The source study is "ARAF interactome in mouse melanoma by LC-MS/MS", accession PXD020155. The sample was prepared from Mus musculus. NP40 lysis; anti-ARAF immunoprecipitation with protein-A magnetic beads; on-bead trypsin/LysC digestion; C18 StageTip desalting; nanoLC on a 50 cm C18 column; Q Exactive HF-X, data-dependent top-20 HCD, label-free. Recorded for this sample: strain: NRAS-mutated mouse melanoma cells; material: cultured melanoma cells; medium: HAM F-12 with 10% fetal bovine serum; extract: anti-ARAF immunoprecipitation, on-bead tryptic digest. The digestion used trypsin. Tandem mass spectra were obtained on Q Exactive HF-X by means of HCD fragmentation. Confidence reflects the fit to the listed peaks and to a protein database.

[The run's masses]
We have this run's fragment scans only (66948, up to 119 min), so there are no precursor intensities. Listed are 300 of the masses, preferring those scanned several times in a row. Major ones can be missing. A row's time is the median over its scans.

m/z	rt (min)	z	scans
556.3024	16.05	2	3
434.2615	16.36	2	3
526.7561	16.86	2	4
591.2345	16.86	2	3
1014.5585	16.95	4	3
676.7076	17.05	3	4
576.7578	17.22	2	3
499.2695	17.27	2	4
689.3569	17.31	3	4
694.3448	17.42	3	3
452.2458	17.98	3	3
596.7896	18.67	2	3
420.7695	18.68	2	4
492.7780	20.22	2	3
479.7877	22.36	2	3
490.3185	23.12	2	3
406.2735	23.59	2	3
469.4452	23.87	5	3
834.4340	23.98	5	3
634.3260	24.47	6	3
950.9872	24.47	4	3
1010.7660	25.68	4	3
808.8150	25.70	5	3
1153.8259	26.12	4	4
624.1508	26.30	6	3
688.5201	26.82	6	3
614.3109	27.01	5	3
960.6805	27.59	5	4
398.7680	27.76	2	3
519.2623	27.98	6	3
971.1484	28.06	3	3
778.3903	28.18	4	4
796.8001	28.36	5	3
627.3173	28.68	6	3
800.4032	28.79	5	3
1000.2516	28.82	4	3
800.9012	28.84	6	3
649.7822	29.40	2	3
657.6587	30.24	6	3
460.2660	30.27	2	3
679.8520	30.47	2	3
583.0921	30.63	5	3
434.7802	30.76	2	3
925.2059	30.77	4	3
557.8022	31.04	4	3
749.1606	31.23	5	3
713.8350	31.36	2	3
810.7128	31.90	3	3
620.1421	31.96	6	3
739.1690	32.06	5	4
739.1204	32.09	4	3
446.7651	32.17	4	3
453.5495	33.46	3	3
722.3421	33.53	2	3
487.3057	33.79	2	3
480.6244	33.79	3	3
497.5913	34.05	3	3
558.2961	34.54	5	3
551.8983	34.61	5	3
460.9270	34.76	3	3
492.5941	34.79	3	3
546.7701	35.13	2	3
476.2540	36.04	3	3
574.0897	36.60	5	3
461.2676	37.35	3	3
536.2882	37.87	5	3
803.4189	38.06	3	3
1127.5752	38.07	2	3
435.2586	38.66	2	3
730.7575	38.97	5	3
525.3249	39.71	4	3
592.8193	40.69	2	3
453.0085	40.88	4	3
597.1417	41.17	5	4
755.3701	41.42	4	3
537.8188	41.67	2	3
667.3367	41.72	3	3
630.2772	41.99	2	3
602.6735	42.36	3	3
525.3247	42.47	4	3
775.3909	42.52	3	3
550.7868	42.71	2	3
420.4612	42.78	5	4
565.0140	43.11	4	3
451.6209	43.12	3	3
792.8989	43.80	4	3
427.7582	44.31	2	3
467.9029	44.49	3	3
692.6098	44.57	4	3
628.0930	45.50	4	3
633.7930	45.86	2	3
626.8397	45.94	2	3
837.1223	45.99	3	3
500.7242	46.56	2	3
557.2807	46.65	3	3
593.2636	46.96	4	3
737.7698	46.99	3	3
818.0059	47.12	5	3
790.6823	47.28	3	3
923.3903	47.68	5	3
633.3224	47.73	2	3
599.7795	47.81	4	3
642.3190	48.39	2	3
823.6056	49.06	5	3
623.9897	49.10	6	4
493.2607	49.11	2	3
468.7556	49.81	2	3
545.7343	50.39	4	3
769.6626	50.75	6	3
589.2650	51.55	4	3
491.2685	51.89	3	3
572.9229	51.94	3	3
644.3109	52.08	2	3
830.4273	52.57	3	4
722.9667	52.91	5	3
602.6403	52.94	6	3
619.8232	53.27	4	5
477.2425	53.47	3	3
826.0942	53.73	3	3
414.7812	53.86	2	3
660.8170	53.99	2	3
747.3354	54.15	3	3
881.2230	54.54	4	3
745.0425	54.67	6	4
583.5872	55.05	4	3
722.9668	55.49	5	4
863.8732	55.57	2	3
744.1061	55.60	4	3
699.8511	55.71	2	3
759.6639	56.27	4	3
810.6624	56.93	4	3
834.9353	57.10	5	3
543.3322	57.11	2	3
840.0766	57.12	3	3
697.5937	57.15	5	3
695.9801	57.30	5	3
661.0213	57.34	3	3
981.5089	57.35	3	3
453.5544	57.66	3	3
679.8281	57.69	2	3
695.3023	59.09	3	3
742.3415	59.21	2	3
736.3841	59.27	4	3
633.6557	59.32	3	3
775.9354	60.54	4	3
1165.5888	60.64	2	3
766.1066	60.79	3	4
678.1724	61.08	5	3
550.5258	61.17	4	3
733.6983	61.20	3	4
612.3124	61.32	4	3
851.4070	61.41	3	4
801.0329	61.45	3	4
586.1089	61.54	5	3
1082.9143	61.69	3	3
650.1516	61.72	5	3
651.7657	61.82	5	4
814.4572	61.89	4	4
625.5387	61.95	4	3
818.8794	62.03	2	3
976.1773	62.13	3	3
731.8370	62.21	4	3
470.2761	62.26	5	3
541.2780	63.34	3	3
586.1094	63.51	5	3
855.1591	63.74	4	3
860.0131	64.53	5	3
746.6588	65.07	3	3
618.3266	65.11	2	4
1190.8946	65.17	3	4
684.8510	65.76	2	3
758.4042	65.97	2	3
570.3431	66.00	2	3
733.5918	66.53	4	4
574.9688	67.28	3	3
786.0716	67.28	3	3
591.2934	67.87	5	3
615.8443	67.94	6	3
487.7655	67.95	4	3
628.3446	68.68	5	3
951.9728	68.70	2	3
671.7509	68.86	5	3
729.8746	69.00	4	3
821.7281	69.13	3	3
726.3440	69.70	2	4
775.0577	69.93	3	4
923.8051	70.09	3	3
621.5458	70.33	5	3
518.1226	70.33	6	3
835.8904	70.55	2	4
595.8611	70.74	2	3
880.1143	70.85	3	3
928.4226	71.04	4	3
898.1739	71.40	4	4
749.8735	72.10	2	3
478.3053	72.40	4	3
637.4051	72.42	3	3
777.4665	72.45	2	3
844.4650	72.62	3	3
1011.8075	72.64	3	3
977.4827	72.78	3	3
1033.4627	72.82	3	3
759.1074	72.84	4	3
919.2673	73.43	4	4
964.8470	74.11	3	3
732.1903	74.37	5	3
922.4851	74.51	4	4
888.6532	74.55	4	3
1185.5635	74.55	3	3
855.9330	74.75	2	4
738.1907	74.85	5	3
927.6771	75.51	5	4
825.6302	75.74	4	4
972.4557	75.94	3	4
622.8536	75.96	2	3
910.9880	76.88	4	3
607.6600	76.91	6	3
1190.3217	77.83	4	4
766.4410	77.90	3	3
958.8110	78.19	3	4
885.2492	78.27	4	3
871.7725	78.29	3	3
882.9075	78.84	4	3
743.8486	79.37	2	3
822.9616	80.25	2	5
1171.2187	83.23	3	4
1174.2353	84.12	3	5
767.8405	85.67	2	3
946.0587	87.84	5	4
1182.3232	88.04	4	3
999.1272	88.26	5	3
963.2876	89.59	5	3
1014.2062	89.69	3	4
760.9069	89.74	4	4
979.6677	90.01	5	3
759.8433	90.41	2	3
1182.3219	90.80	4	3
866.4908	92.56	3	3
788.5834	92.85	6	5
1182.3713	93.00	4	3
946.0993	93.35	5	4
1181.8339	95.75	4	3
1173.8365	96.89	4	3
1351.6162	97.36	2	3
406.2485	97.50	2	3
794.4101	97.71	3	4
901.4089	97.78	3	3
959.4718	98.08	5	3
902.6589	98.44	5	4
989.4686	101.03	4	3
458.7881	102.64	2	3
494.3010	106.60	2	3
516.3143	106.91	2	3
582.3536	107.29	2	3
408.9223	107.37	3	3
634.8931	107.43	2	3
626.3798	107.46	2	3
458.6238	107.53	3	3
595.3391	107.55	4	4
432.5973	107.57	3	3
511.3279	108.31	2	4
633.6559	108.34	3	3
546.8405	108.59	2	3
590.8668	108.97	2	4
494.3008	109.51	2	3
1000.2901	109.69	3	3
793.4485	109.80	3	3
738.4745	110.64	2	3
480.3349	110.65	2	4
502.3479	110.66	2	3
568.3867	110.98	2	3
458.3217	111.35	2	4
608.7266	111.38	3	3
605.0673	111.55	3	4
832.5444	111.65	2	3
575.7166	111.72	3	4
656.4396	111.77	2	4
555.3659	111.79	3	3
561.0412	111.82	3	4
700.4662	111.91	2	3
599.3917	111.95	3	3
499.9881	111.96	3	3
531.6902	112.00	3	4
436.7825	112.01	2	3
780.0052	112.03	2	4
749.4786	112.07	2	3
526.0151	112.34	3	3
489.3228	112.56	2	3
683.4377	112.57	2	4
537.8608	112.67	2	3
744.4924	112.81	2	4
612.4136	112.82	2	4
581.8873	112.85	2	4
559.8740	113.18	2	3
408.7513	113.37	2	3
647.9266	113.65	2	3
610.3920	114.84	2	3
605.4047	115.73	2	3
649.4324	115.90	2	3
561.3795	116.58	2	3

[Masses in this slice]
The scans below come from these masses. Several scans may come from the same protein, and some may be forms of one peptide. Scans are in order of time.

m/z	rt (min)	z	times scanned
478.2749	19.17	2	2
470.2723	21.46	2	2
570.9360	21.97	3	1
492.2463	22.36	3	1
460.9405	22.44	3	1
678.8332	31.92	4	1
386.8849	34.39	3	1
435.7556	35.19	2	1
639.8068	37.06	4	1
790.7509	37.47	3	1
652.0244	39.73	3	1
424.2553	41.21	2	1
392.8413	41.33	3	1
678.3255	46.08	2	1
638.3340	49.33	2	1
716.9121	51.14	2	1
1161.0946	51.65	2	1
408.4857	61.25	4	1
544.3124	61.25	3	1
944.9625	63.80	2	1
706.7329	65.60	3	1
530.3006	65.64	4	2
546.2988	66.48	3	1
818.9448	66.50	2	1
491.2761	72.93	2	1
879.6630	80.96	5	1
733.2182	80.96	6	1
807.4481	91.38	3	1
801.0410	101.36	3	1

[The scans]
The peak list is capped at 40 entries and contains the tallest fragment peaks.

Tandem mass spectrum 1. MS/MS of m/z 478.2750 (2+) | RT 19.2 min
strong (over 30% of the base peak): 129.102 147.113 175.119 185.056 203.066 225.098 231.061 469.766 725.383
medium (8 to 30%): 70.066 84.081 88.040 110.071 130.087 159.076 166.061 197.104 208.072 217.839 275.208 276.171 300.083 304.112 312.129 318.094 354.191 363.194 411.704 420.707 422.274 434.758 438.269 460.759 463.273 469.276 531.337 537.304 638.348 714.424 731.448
Putative peptide: SHSLSIRR
Match confidence: firm
From: WD repeat-containing protein 37 (Wdr37, Q8CBE3)
Fragment annotation:
110.071,imm H
175.119,y1
197.104,a2
225.098,b2
312.129,b3
434.758,y7++
469.276,p-H2O++
469.766,p-NH3++
531.337,y4
714.424,y6-NH3
731.448,y6

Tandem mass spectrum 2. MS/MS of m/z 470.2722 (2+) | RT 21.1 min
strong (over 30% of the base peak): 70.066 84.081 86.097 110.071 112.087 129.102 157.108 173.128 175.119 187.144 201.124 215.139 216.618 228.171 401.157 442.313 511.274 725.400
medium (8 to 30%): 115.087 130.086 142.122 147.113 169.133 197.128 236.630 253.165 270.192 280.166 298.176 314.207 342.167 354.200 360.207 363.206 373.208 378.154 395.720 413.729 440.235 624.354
Putative peptide: LTTIAQHR
Match confidence: firm
From: Transcription initiation factor TFIID subunit 4B (Taf4b, G5E8Z2)
Fragment annotation:
86.097,imm L/I
110.071,imm H
112.087,imm R-NH3
157.108,y1-H2O
175.119,y1
187.144,a2
197.128,b2-H2O
215.139,b2
298.176,b3-H2O
354.200,y6-H2O++
363.206,y6++
413.729,y7++
440.235,y3
511.274,y4
624.354,y5
725.400,y6

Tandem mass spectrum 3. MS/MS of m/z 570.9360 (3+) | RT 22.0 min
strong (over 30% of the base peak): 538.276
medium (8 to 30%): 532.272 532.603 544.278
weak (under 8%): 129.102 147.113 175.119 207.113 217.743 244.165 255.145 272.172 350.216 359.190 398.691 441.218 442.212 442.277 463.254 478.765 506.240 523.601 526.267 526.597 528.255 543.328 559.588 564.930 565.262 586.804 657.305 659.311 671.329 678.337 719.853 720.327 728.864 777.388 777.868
Putative peptide: RTNS(+79.97)SEQERTGLPR
Match confidence: good
Lower-ranked matches: RT(+79.97)NSSEQERTGLPR (speculative)
The fragments leave the site open.
From: WD repeat-containing protein 37 (Wdr37, Q8CBE3)
Fragment annotation (first sequence):
175.119,y1
255.145,y2-NH3
272.172,y2
350.216,y6++
441.218,b4-H3PO4
442.277,y4
478.765,y8++
528.255,b5-H3PO4
538.276,p-H3PO4+++
543.328,y5
564.930,p-H2O+++
565.262,p-NH3+++
586.804,y10++
671.329,b12-H3PO4++
678.337,y12-H3PO4++
719.853,b13-H3PO4++
728.864,y13-H3PO4++

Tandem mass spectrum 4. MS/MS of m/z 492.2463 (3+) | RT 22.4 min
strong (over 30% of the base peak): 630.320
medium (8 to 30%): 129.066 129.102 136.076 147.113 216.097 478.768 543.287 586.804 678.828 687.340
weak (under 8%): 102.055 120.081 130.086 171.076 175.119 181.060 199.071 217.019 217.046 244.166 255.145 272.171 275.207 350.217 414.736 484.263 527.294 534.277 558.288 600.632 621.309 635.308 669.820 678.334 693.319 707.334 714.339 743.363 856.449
Compared with scan 3, this peptide measures about 236.07 Da lighter. Shared peaks include that scan's y1, y2, y6++, y8++ and y10++.
Putative peptide: TNSSEQERTGLPR
Match confidence: firm
From: WD repeat-containing protein 37 (Wdr37, Q8CBE3)
Fragment annotation:
102.055,imm E
175.119,y1
199.071,b2-NH3
216.097,b2
255.145,y2-NH3
272.171,y2
350.217,y6++
414.736,y7++
478.768,y8++
534.277,y9-H2O++
543.287,y9++
586.804,y10++
621.309,y11-H2O++
630.320,y11++
678.334,y12-H2O++
678.828,y12-NH3++
687.340,y12++

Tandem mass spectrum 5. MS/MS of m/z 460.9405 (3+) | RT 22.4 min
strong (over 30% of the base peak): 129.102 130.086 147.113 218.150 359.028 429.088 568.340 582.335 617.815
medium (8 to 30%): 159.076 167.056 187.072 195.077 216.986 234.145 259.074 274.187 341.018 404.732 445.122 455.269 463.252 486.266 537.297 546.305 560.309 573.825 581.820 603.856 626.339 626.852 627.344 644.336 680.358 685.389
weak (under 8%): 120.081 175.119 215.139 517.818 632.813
Putative peptide: GSIRHLRLTEAK
Match confidence: good
From: THAP domain-containing protein 11 (Thap11, Q9JJD0)
Fragment annotation:
129.102,y1-H2O
130.086,y1-NH3
147.113,y1
218.150,y2
455.269,p-NH3+++
517.818,b9++
573.825,b10-NH3++
582.335,b10++

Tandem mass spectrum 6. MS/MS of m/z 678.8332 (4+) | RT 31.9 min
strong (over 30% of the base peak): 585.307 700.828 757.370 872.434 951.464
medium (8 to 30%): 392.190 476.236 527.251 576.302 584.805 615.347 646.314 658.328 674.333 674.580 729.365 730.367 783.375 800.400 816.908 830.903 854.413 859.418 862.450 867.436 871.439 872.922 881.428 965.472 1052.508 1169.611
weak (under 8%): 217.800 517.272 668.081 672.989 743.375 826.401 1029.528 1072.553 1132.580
Putative peptide: RNSSPRSPTNSSEIFTPAHEENVR
Match confidence: good
From: Mapk-regulated corepressor-interacting protein 1 (Mcrip1, Q3UGS4)
Fragment annotation:
392.190,y6++
476.236,y8++
517.272,y4
646.314,y5
674.333,p-H2O++++
674.580,p-NH3++++
700.828,b13++
757.370,b14++
783.375,y6
830.903,b15++
854.413,y7
872.922,b16-NH3++
881.428,b16++
951.464,y8
965.472,b18++
1052.508,y9
Probably mixed in: SVPSIAAATGTHSR (2+, m/z 677.86): y6 658.328, y7 729.365, y8 800.400, y9 871.439

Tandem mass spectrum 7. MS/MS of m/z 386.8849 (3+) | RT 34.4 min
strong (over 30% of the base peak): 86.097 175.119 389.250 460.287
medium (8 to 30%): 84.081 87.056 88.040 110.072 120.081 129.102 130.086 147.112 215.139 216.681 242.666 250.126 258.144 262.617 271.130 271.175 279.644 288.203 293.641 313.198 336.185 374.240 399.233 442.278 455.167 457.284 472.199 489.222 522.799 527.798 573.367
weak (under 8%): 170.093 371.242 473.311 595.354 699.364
Putative peptide: NMRSPIATIR
Match confidence: firm
From: WD repeat-containing protein 37 (Wdr37, Q8CBE3)
Fragment annotation:
86.097,imm L/I
87.056,a1
175.119,y1
215.139,TI internal
271.175,y2-NH3
288.203,y2
293.641,b5++
371.242,y3-H2O
389.250,y3
442.278,y4-H2O
457.284,y8++
460.287,y4
472.199,b4-NH3
489.222,b4
522.799,y9++
573.367,y5
699.364,b6

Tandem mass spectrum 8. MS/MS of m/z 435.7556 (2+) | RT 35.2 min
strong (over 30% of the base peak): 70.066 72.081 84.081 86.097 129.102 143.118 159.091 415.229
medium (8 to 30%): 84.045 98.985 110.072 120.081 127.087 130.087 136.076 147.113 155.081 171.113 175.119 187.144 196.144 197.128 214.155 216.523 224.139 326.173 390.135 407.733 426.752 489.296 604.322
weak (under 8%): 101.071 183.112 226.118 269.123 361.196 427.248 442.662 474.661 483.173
Putative peptide: QITLPGNK
Match confidence: good
From: Transcription initiation factor TFIID subunit 4B (Taf4b, G5E8Z2)
Fragment annotation:
70.066,imm P
84.045,imm Q-NH3
84.081,imm K-NH3
86.097,imm L/I
101.071,a1
129.102,y1-H2O
130.087,y1-NH3
147.113,y1
214.155,a2
224.139,b2-H2O
269.123,PGN internal
326.173,b3-NH3
415.229,y4
426.752,p-H2O++
427.248,p-NH3++

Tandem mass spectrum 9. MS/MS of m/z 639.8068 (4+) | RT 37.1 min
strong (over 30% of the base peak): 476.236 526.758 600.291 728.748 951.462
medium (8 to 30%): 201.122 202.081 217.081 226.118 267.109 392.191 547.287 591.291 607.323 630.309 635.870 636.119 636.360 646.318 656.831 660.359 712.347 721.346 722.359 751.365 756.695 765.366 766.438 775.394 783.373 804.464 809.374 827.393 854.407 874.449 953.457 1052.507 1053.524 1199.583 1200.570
Against scan 6, this peptide measures about 156.11 Da lighter. Shared peaks include that scan's y5, y6, y6++, y7, y8, y8++ and y9.
Putative peptide: NSSPRSPTNSSEIFTPAHEENVR
Match confidence: firm
From: Mapk-regulated corepressor-interacting protein 1 (Mcrip1, Q3UGS4)
Fragment annotation:
202.081,b2
217.081,SE internal
267.109,HE internal
392.191,y6++
476.236,y8++
526.758,y9++
591.291,y10-H2O++
600.291,y10++
646.318,y5
656.831,y11++
712.347,y12-H2O++
721.346,y12++
756.695,y20+++
765.366,y6-H2O
783.373,y6
809.374,b8-H2O
827.393,b8
854.407,y7
951.462,y8
1052.507,y9
1199.583,y10

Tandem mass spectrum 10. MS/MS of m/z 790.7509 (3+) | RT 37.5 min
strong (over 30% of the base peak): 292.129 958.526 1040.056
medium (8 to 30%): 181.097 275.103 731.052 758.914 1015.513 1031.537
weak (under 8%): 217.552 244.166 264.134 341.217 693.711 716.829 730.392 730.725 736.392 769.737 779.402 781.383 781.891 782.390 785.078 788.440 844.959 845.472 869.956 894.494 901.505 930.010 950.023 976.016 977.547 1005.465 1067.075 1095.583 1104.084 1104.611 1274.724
Putative peptide: YQYGGLNSGRPVTPPRTANPPK
Match confidence: good
From: Serine/threonine-protein phosphatase PP1-beta catalytic subunit (Ppp1cb, P62141)
Fragment annotation:
244.166,y2
264.134,a2
275.103,b2-NH3
292.129,b2
341.217,y3
693.711,y20+++
736.392,y21+++
785.078,p-NH3+++
844.959,y16++
901.505,y17++
930.010,y18++
950.023,y19-NH3++
958.526,y19++
977.547,y9
1015.513,b19++
1031.537,y20-NH3++
1040.056,y20++
1095.583,y21-NH3++
1104.084,y21++
1274.724,y12

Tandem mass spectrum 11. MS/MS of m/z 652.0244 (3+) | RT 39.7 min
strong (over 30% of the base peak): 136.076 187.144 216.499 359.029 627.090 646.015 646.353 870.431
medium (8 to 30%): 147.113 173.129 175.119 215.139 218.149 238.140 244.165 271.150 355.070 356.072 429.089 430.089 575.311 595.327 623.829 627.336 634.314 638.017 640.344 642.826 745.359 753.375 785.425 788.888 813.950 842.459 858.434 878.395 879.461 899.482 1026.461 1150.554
Putative peptide: NRGGPILGNVTISAERGSR
Match confidence: good
From: Mitotic-spindle organizing protein 2 (Mzt2, Q9CQ25)
Fragment annotation:
175.119,y1
238.140,y4++
271.150,b2
595.327,b6
623.829,y12++
646.015,p-H2O+++
646.353,p-NH3+++
745.359,y7-NH3
813.950,y16++
842.459,y17++
858.434,y8-NH3

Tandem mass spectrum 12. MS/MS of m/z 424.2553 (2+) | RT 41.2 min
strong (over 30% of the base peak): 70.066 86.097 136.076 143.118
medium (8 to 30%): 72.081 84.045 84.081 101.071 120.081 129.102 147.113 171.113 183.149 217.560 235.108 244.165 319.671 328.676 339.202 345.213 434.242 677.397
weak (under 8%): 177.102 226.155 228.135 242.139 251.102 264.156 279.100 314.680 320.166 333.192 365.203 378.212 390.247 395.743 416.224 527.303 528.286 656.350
Putative peptide: GLGFKTPK
Match confidence: firm
From: Small ribosomal subunit protein uS17 (Rps11, P62281)
Fragment annotation:
70.066,imm P
84.081,imm K-NH3
86.097,imm L/I
120.081,imm F
129.102,y1-H2O
143.118,a2
147.113,y1
171.113,b2
226.155,y2-H2O
228.135,b3
244.165,y2
333.192,GFK internal
339.202,y6++
345.213,y3
395.743,y7++
434.242,GFKT internal
677.397,y6

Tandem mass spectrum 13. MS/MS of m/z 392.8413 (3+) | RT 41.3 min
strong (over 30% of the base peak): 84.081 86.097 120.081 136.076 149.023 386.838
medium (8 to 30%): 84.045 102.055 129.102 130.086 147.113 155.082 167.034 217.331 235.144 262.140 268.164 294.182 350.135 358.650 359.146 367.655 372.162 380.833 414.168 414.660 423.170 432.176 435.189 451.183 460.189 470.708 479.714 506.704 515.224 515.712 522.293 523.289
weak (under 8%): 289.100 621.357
Putative peptide: EAIEGTYIDK, carrying a calcium ion in place of two protons (+37.947 Da) at an undetermined site
Match confidence: speculative
From: Small ribosomal subunit protein uS17 (Rps11, P62281), if the peptide is right
Fragment annotation:
84.045,imm E-H2O
84.081,imm K-NH3
86.097,imm L/I
102.055,a1
129.102,y1-H2O
130.086,y1-NH3
136.076,imm Y
147.113,y1
262.140,y2
386.838,p-H2O+++
423.170,y7-H2O++
432.176,y7++
479.714,y8-H2O++
515.224,y9-H2O++

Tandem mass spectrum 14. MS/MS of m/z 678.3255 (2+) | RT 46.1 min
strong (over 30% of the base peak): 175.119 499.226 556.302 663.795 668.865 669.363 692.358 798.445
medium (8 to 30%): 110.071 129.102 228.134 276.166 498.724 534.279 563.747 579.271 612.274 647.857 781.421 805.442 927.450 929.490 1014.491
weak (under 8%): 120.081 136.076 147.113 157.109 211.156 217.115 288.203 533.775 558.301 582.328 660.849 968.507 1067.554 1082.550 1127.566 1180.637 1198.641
Putative peptide: GSENYILSTDTR
Match confidence: firm
From: Transcription initiation factor TFIID subunit 4B (Taf4b, G5E8Z2)
Fragment annotation:
136.076,imm Y
157.109,y1-H2O
175.119,y1
276.166,y2
579.271,y5
692.358,y6
805.442,y7
968.507,y8
1082.550,y9

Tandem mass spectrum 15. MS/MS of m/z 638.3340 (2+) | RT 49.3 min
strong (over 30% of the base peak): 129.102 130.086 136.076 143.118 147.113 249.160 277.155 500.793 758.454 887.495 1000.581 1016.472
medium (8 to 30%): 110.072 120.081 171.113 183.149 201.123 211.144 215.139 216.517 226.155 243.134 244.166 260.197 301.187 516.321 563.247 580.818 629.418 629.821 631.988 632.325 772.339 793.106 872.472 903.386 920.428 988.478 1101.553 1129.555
Putative peptide: DLEEREMLLK
Match confidence: firm
From: Transcription initiation factor TFIID subunit 4B (Taf4b, G5E8Z2)
Fragment annotation:
129.102,y1-H2O
130.086,y1-NH3
147.113,y1
201.123,a2
260.197,y2
580.818,y9++
629.821,p-NH3++
772.339,b6
903.386,b7
988.478,a8
1016.472,b8
1101.553,a9
1129.555,b9

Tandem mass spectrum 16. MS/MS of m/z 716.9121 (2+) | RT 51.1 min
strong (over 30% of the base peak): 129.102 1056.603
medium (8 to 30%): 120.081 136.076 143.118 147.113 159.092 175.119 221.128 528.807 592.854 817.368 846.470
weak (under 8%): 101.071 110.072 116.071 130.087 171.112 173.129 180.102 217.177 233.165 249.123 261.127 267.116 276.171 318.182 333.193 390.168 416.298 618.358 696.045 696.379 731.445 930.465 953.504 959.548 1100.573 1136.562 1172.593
Putative peptide: TFKPIDLSDLKR
Match confidence: firm
From: Mapk-regulated corepressor-interacting protein 1 (Mcrip1, Q3UGS4)
Fragment annotation:
120.081,imm F
175.119,y1
221.128,a2
249.123,b2
276.171,FK internal
416.298,y3
528.807,y9++
592.854,y10++
618.358,y5
731.445,y6
846.470,y7
959.548,y8
1056.603,y9

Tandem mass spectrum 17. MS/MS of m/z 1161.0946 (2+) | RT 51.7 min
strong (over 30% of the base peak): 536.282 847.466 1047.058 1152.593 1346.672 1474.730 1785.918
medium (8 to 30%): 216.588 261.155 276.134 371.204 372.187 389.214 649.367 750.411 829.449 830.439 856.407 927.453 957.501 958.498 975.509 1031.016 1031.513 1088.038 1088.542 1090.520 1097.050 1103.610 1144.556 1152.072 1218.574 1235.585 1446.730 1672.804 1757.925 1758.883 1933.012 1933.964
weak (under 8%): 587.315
Putative peptide: (+42.01)-ADIQTERAYQKQPTIFQNK
Match confidence: firm
From: Small ribosomal subunit protein uS17 (Rps11, P62281)
Fragment annotation:
261.155,y2
276.134,FQ internal
371.204,y3-H2O
372.187,y3-NH3
389.214,y3
536.282,y4
587.315,PTIFQ internal
649.367,y5
750.411,y6
829.449,y7-H2O
830.439,y7-NH3
847.466,y7
856.407,b7
927.453,b8
957.501,y8-H2O
958.498,y8-NH3
975.509,y8
1031.016,b17++
1031.513,b17++ 13C
1047.058,y17++
1088.038,b18++
1088.542,b18++ 13C
1090.520,b9
1103.610,y9
1152.072,p-H2O++
1152.593,p-NH3++
1218.574,b10
1346.672,b11
1446.730,a12
1474.730,b12
1672.804,b14
1757.925,a15
1785.918,b15

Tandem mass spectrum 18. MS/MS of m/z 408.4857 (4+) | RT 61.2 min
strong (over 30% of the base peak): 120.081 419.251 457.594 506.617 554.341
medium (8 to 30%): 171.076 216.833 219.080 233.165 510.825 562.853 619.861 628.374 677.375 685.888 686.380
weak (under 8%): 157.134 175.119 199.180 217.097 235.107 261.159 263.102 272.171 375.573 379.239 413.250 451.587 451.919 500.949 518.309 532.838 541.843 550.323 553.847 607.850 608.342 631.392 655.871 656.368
Putative peptide: LFDMSGVRLARLPR
Match confidence: good
From: WD repeat-containing protein 37 (Wdr37, Q8CBE3)
Fragment annotation:
120.081,imm F
175.119,y1
219.080,MS internal
233.165,a2
235.107,FD-CO internal
261.159,b2
263.102,FD internal
272.171,y2
375.573,y10+++
419.251,y11+++
457.594,y12+++
506.617,y13+++
510.825,y9-NH3++
553.847,y10-H2O++
554.341,y10-NH3++
562.853,y10++
619.861,y11-NH3++
628.374,y11++
677.375,y12-NH3++
685.888,y12++

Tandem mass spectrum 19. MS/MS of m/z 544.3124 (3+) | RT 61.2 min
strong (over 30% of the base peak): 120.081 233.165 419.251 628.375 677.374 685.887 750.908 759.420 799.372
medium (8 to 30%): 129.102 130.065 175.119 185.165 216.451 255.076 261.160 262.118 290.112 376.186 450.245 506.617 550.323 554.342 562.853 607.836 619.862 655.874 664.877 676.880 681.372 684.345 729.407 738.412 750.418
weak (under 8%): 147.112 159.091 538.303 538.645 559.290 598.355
The same neutral mass as scan 18, in a different charge state and at about the same time. The peaks in common include that scan's b2, y1, y10++, y11++, y11+++, y12++ and y13+++.
Putative peptide: LFDMSGVRLARLPR
Match confidence: good
From: WD repeat-containing protein 37 (Wdr37, Q8CBE3)
Fragment annotation:
120.081,imm F
175.119,y1
233.165,a2
261.160,b2
376.186,b3
419.251,y11+++
506.617,y13+++
538.303,p-H2O+++
554.342,y10-NH3++
562.853,y10++
619.862,y11-NH3++
628.375,y11++
676.880,y12-H2O++
677.374,y12-NH3++
685.887,y12++
750.418,y13-H2O++
750.908,y13-NH3++
759.420,y13++

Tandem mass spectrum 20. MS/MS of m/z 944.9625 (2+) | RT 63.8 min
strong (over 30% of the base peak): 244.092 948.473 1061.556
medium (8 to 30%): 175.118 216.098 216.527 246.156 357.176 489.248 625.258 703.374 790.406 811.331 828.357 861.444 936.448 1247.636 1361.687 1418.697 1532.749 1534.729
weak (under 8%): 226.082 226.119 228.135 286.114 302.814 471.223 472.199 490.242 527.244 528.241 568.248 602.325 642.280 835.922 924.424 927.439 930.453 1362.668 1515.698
Putative peptide: NEINGNWISASTINEAR
Match confidence: firm
From: Programmed cell death protein 4 (Pdcd4, Q61823)
Fragment annotation:
175.118,y1
216.098,a2
226.082,b2-H2O
228.135,IN internal
244.092,b2
246.156,y2
286.114,NGN internal
357.176,b3
471.223,b4
528.241,b5
602.325,y5
625.258,b6-NH3
642.280,b6
703.374,y6
790.406,y7
811.331,b7-NH3
828.357,b7
861.444,y8
924.424,b8-NH3
930.453,y9-H2O
936.448,p-NH3++
948.473,y9
1061.556,y10
1247.636,y11
1361.687,y12
1418.697,y13
1532.749,y14

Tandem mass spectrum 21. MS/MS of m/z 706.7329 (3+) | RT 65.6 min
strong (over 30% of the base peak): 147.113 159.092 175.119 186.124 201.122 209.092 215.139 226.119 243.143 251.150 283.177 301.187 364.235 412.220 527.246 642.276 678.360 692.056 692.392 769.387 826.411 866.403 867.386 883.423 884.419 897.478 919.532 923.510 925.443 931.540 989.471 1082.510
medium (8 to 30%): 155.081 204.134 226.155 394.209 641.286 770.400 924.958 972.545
Putative peptide: TYTVRVPTIFPLRGVNER
Match confidence: tentative
From: THAP domain-containing protein 11 (Thap11, Q9JJD0), if the peptide is right
Fragment annotation:
175.119,y1
923.510,y8-NH3
972.545,b17++

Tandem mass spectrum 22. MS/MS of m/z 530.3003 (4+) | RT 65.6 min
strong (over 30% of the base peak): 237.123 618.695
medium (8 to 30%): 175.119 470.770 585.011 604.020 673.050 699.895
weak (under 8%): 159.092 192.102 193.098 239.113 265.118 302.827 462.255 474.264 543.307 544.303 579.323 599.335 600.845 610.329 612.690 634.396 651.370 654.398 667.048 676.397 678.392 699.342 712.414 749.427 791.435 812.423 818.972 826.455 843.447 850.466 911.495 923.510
Putative peptide: TYTVRVPTIFPLRGVNER
Match confidence: firm
From: THAP domain-containing protein 11 (Thap11, Q9JJD0)
Fragment annotation:
175.119,y1
237.123,a2
265.118,b2
462.255,y8-NH3++
470.770,y8++
544.303,y9++
585.011,y15+++
600.845,y10++
618.695,y16+++
651.370,y11++
673.050,y17+++
699.895,y12++
749.427,y13++
818.972,y14-NH3++
826.455,y7-NH3
923.510,y8-NH3

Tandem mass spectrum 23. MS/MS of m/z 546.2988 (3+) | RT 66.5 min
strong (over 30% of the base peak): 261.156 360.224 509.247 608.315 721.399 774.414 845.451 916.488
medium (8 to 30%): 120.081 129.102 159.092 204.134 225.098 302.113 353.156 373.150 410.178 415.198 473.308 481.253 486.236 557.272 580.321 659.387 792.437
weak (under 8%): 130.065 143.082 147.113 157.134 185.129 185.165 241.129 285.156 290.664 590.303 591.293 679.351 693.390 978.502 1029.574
Putative peptide: SHQGVVIAADWLVGGK
Match confidence: firm
From: WD repeat-containing protein 37 (Wdr37, Q8CBE3)
Fragment annotation:
129.102,y1-H2O
143.082,AA internal
147.113,y1
157.134,IA-CO internal
159.092,imm W
185.129,IA internal
204.134,y2
225.098,b2
261.156,y3
285.156,QGV internal
302.113,DW internal
353.156,b3
360.224,y4
373.150,ADW internal
410.178,b4
415.198,DWL internal
473.308,y5
481.253,a5
486.236,ADWL internal
509.247,b5
580.321,a6
590.303,b6-H2O
591.293,b6-NH3
608.315,b6
659.387,y6
721.399,b7
774.414,y7
792.437,b8
845.451,y8
916.488,y9
978.502,b10
1029.574,y10

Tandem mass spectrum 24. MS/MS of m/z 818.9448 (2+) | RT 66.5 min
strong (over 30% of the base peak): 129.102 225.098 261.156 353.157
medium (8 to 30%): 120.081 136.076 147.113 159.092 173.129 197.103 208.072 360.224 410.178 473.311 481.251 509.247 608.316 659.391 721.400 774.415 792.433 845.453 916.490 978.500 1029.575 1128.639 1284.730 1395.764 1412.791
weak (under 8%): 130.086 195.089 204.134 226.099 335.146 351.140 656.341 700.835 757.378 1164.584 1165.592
Same neutral mass as scan 23, at another charge and at about the same time. The peaks in common include that scan's y3, y4, y5, y6, y7, y8, y9 and y10.
Putative peptide: SHQGVVIAADWLVGGK
Match confidence: firm
From: WD repeat-containing protein 37 (Wdr37, Q8CBE3)
Fragment annotation:
129.102,y1-H2O
130.086,y1-NH3
147.113,y1
159.092,imm W
197.103,a2
204.134,y2
225.098,b2
261.156,y3
335.146,b3-H2O
353.157,b3
360.224,y4
410.178,b4
473.311,y5
481.251,a5
509.247,b5
608.316,b6
659.391,y6
721.400,b7
774.415,y7
792.433,b8
845.453,y8
916.490,y9
978.500,b10
1029.575,y10
1128.639,y11
1164.584,b11
1165.592,b11 13C
1284.730,y13
1395.764,y14-NH3
1412.791,y14

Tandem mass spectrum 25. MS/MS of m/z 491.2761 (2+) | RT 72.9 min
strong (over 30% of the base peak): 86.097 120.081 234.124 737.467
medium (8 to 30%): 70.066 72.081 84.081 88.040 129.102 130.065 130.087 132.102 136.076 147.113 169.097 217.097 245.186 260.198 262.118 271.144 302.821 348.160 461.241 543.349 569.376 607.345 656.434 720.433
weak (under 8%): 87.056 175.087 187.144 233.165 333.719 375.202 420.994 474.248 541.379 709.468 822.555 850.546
Putative peptide: NFLSM(+15.99)LIK
Match confidence: firm
From: Transcription initiation factor TFIID subunit 4B (Taf4b, G5E8Z2)
Fragment annotation:
84.081,imm K-NH3
86.097,imm L/I
87.056,a1
120.081,imm F
129.102,y1-H2O
130.087,y1-NH3
147.113,y1
234.124,a2
260.198,y2
262.118,b2
348.160,LSM(+15.99) internal
375.202,b3
461.241,LSM(+15.99)L internal
543.349,y5-CH4SO
607.345,y5
656.434,y6-CH4SO
720.433,y6

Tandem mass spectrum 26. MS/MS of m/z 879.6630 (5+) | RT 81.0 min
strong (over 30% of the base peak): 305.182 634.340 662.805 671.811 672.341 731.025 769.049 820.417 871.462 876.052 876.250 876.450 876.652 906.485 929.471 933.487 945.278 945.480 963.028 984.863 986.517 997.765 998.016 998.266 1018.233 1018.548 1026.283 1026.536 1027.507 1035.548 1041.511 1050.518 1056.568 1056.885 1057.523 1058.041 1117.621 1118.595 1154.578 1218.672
Putative peptide: EYIGHRDGIWDVSVTRTQPIVLGTASADHTALLWSIETGK as its M+1 isotope
Match confidence: good
From: WD repeat-containing protein 37 (Wdr37, Q8CBE3)
Fragment annotation:
305.182,y3
634.340,y6
662.805,b11-H2O++
671.811,b11++
820.417,y7
876.052,p-NH3^5
876.250,p-NH3^5 13C
876.450,p-NH3^5 13C2
876.652,p-NH3^5 13C3
929.471,y18++
984.863,y28+++
1026.536,y20-H2O++
1035.548,y20++
1041.511,b9
1057.523,b18++
1117.621,y10
1218.672,y11

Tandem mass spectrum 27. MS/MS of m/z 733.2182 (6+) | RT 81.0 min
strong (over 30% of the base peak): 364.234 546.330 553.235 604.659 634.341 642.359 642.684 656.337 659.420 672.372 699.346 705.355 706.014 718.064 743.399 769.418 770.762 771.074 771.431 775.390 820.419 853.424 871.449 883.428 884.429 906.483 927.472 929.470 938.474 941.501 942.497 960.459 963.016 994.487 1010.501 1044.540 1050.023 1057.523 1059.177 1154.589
Putative peptide: EYIGHRDGIWDVSVTRTQPIVLGTASADHTALLWSIETGK as its M+1 isotope
Match confidence: tentative
From: WD repeat-containing protein 37 (Wdr37, Q8CBE3), if the peptide is right
Fragment annotation:
634.341,y6
705.355,b18+++
775.390,b20+++
820.419,y7
929.470,y18++
1057.523,b18++

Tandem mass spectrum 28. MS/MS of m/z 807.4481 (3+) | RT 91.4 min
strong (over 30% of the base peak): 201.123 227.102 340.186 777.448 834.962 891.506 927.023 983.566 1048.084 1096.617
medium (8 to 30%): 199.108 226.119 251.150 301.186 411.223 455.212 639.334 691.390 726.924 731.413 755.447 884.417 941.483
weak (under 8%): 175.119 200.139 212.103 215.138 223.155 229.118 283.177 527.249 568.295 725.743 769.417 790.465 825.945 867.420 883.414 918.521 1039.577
Putative peptide: DLPELALDTPRAPQLVGQFIAR
Match confidence: firm
From: Programmed cell death protein 4 (Pdcd4, Q61823)
Fragment annotation:
175.119,y1
199.108,TP internal
201.123,a2
226.119,PQ internal
227.102,PE internal
229.118,b2
340.186,LPE internal
411.223,PELA internal
455.212,b4
568.295,b5
639.334,b6
691.390,y6
726.924,y13++
731.413,y20+++
777.448,y14++
790.465,y7
834.962,y15++
891.506,y16++
927.023,y17++
983.566,y18++
1039.577,y19-NH3++
1048.084,y19++
1096.617,y20++

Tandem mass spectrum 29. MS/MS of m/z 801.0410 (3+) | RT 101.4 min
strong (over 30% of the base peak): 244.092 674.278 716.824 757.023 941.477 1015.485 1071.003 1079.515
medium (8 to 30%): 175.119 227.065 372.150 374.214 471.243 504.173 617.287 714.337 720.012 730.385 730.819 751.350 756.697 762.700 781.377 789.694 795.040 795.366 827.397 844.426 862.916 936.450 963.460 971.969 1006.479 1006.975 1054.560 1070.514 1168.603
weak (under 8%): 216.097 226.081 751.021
Putative peptide: HDITELNSDAVNLISHATQER plus a calcium ion in place of two protons (+37.947 Da), site not determined
Match confidence: tentative
From: Transcription initiation factor TFIID subunit 4B (Taf4b, G5E8Z2), if the peptide is right
Fragment annotation:
175.119,y1
471.243,y8++
674.278,b12++
730.819,b13++
795.040,p-H2O+++
795.366,p-NH3+++
941.477,y8
1054.560,y9
1168.603,y10

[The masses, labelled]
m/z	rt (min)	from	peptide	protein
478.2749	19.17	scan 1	SHSLSIRR	Wdr37
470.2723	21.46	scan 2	LTTIAQHR	Taf4b
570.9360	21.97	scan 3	RTNS(+79.97)SEQERTGLPR (site uncertain)	Wdr37
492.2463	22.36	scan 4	TNSSEQERTGLPR	Wdr37
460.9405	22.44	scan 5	GSIRHLRLTEAK	Thap11
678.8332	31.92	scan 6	RNSSPRSPTNSSEIFTPAHEENVR	Mcrip1
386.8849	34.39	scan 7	NMRSPIATIR	Wdr37
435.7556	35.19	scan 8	QITLPGNK	Taf4b
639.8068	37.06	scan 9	NSSPRSPTNSSEIFTPAHEENVR	Mcrip1
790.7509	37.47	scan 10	YQYGGLNSGRPVTPPRTANPPK	Ppp1cb
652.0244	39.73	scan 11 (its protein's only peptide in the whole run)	NRGGPILGNVTISAERGSR	Mzt2 (rests on one peptide)
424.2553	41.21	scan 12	GLGFKTPK	Rps11
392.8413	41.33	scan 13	EAIEGTYIDK plus a calcium ion in place of two protons (+37.947 Da), site not determined (only a guess)	Rps11, if the peptide is right
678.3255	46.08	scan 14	GSENYILSTDTR	Taf4b
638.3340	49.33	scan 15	DLEEREMLLK	Taf4b
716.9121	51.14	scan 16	TFKPIDLSDLKR	Mcrip1
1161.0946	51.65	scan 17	(+42.01)-ADIQTERAYQKQPTIFQNK	Rps11
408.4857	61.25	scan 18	LFDMSGVRLARLPR	Wdr37
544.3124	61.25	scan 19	LFDMSGVRLARLPR	Wdr37
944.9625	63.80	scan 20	NEINGNWISASTINEAR	Pdcd4
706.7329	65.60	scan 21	TYTVRVPTIFPLRGVNER (uncertain)	Thap11, if the peptide is right
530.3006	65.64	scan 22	TYTVRVPTIFPLRGVNER	Thap11
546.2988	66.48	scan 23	SHQGVVIAADWLVGGK	Wdr37
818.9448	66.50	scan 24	SHQGVVIAADWLVGGK	Wdr37
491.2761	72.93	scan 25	NFLSM(+15.99)LIK	Taf4b
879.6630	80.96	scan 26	EYIGHRDGIWDVSVTRTQPIVLGTASADHTALLWSIETGK as its M+1 isotope	Wdr37
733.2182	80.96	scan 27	EYIGHRDGIWDVSVTRTQPIVLGTASADHTALLWSIETGK as its M+1 isotope (uncertain)	Wdr37, if the peptide is right
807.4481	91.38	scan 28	DLPELALDTPRAPQLVGQFIAR	Pdcd4
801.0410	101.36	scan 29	HDITELNSDAVNLISHATQER and a calcium ion in place of two protons (+37.947 Da), position not fixed by the fragments (only a guess)	Taf4b, if the peptide is right

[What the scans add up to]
- Scans 1, 3, 4, 7, 18, 19, 23, 24 and 26: 7 peptides of WD repeat-containing protein 37 (Wdr37, Q8CBE3). These scans cover residues 20-40, 151-190, 281-296, 399-408 and 436-449 of its 496 residues. Scan 27 may belong here too.
- Scans 2, 8, 14, 15 and 25: 5 peptides of Transcription initiation factor TFIID subunit 4B (Taf4b, G5E8Z2). These scans cover residues 263-270, 568-575, 688-695, 701-712 and 730-739 of its 850 residues. Scan 29 may belong here too.
- Scans 5 and 22: 2 peptides of THAP domain-containing protein 11 (Thap11, Q9JJD0). These scans cover residues 71-88 and 271-282 of its 305 residues. Scan 21 may belong here too.
- Scans 6, 9 and 16: 3 peptides of Mapk-regulated corepressor-interacting protein 1 (Mcrip1, Q3UGS4). These scans cover residues 15-38 and 77-88 of its 97 residues.
- Scans 12 and 17: 2 peptides of Small ribosomal subunit protein uS17 (Rps11, P62281). These scans cover residues 2-20 and 41-48 of its 158 residues. Scan 13 may belong here too.
- Scans 20 and 28: 2 peptides of Programmed cell death protein 4 (Pdcd4, Q61823). These scans cover residues 38-54 and 246-267 of its 469 residues.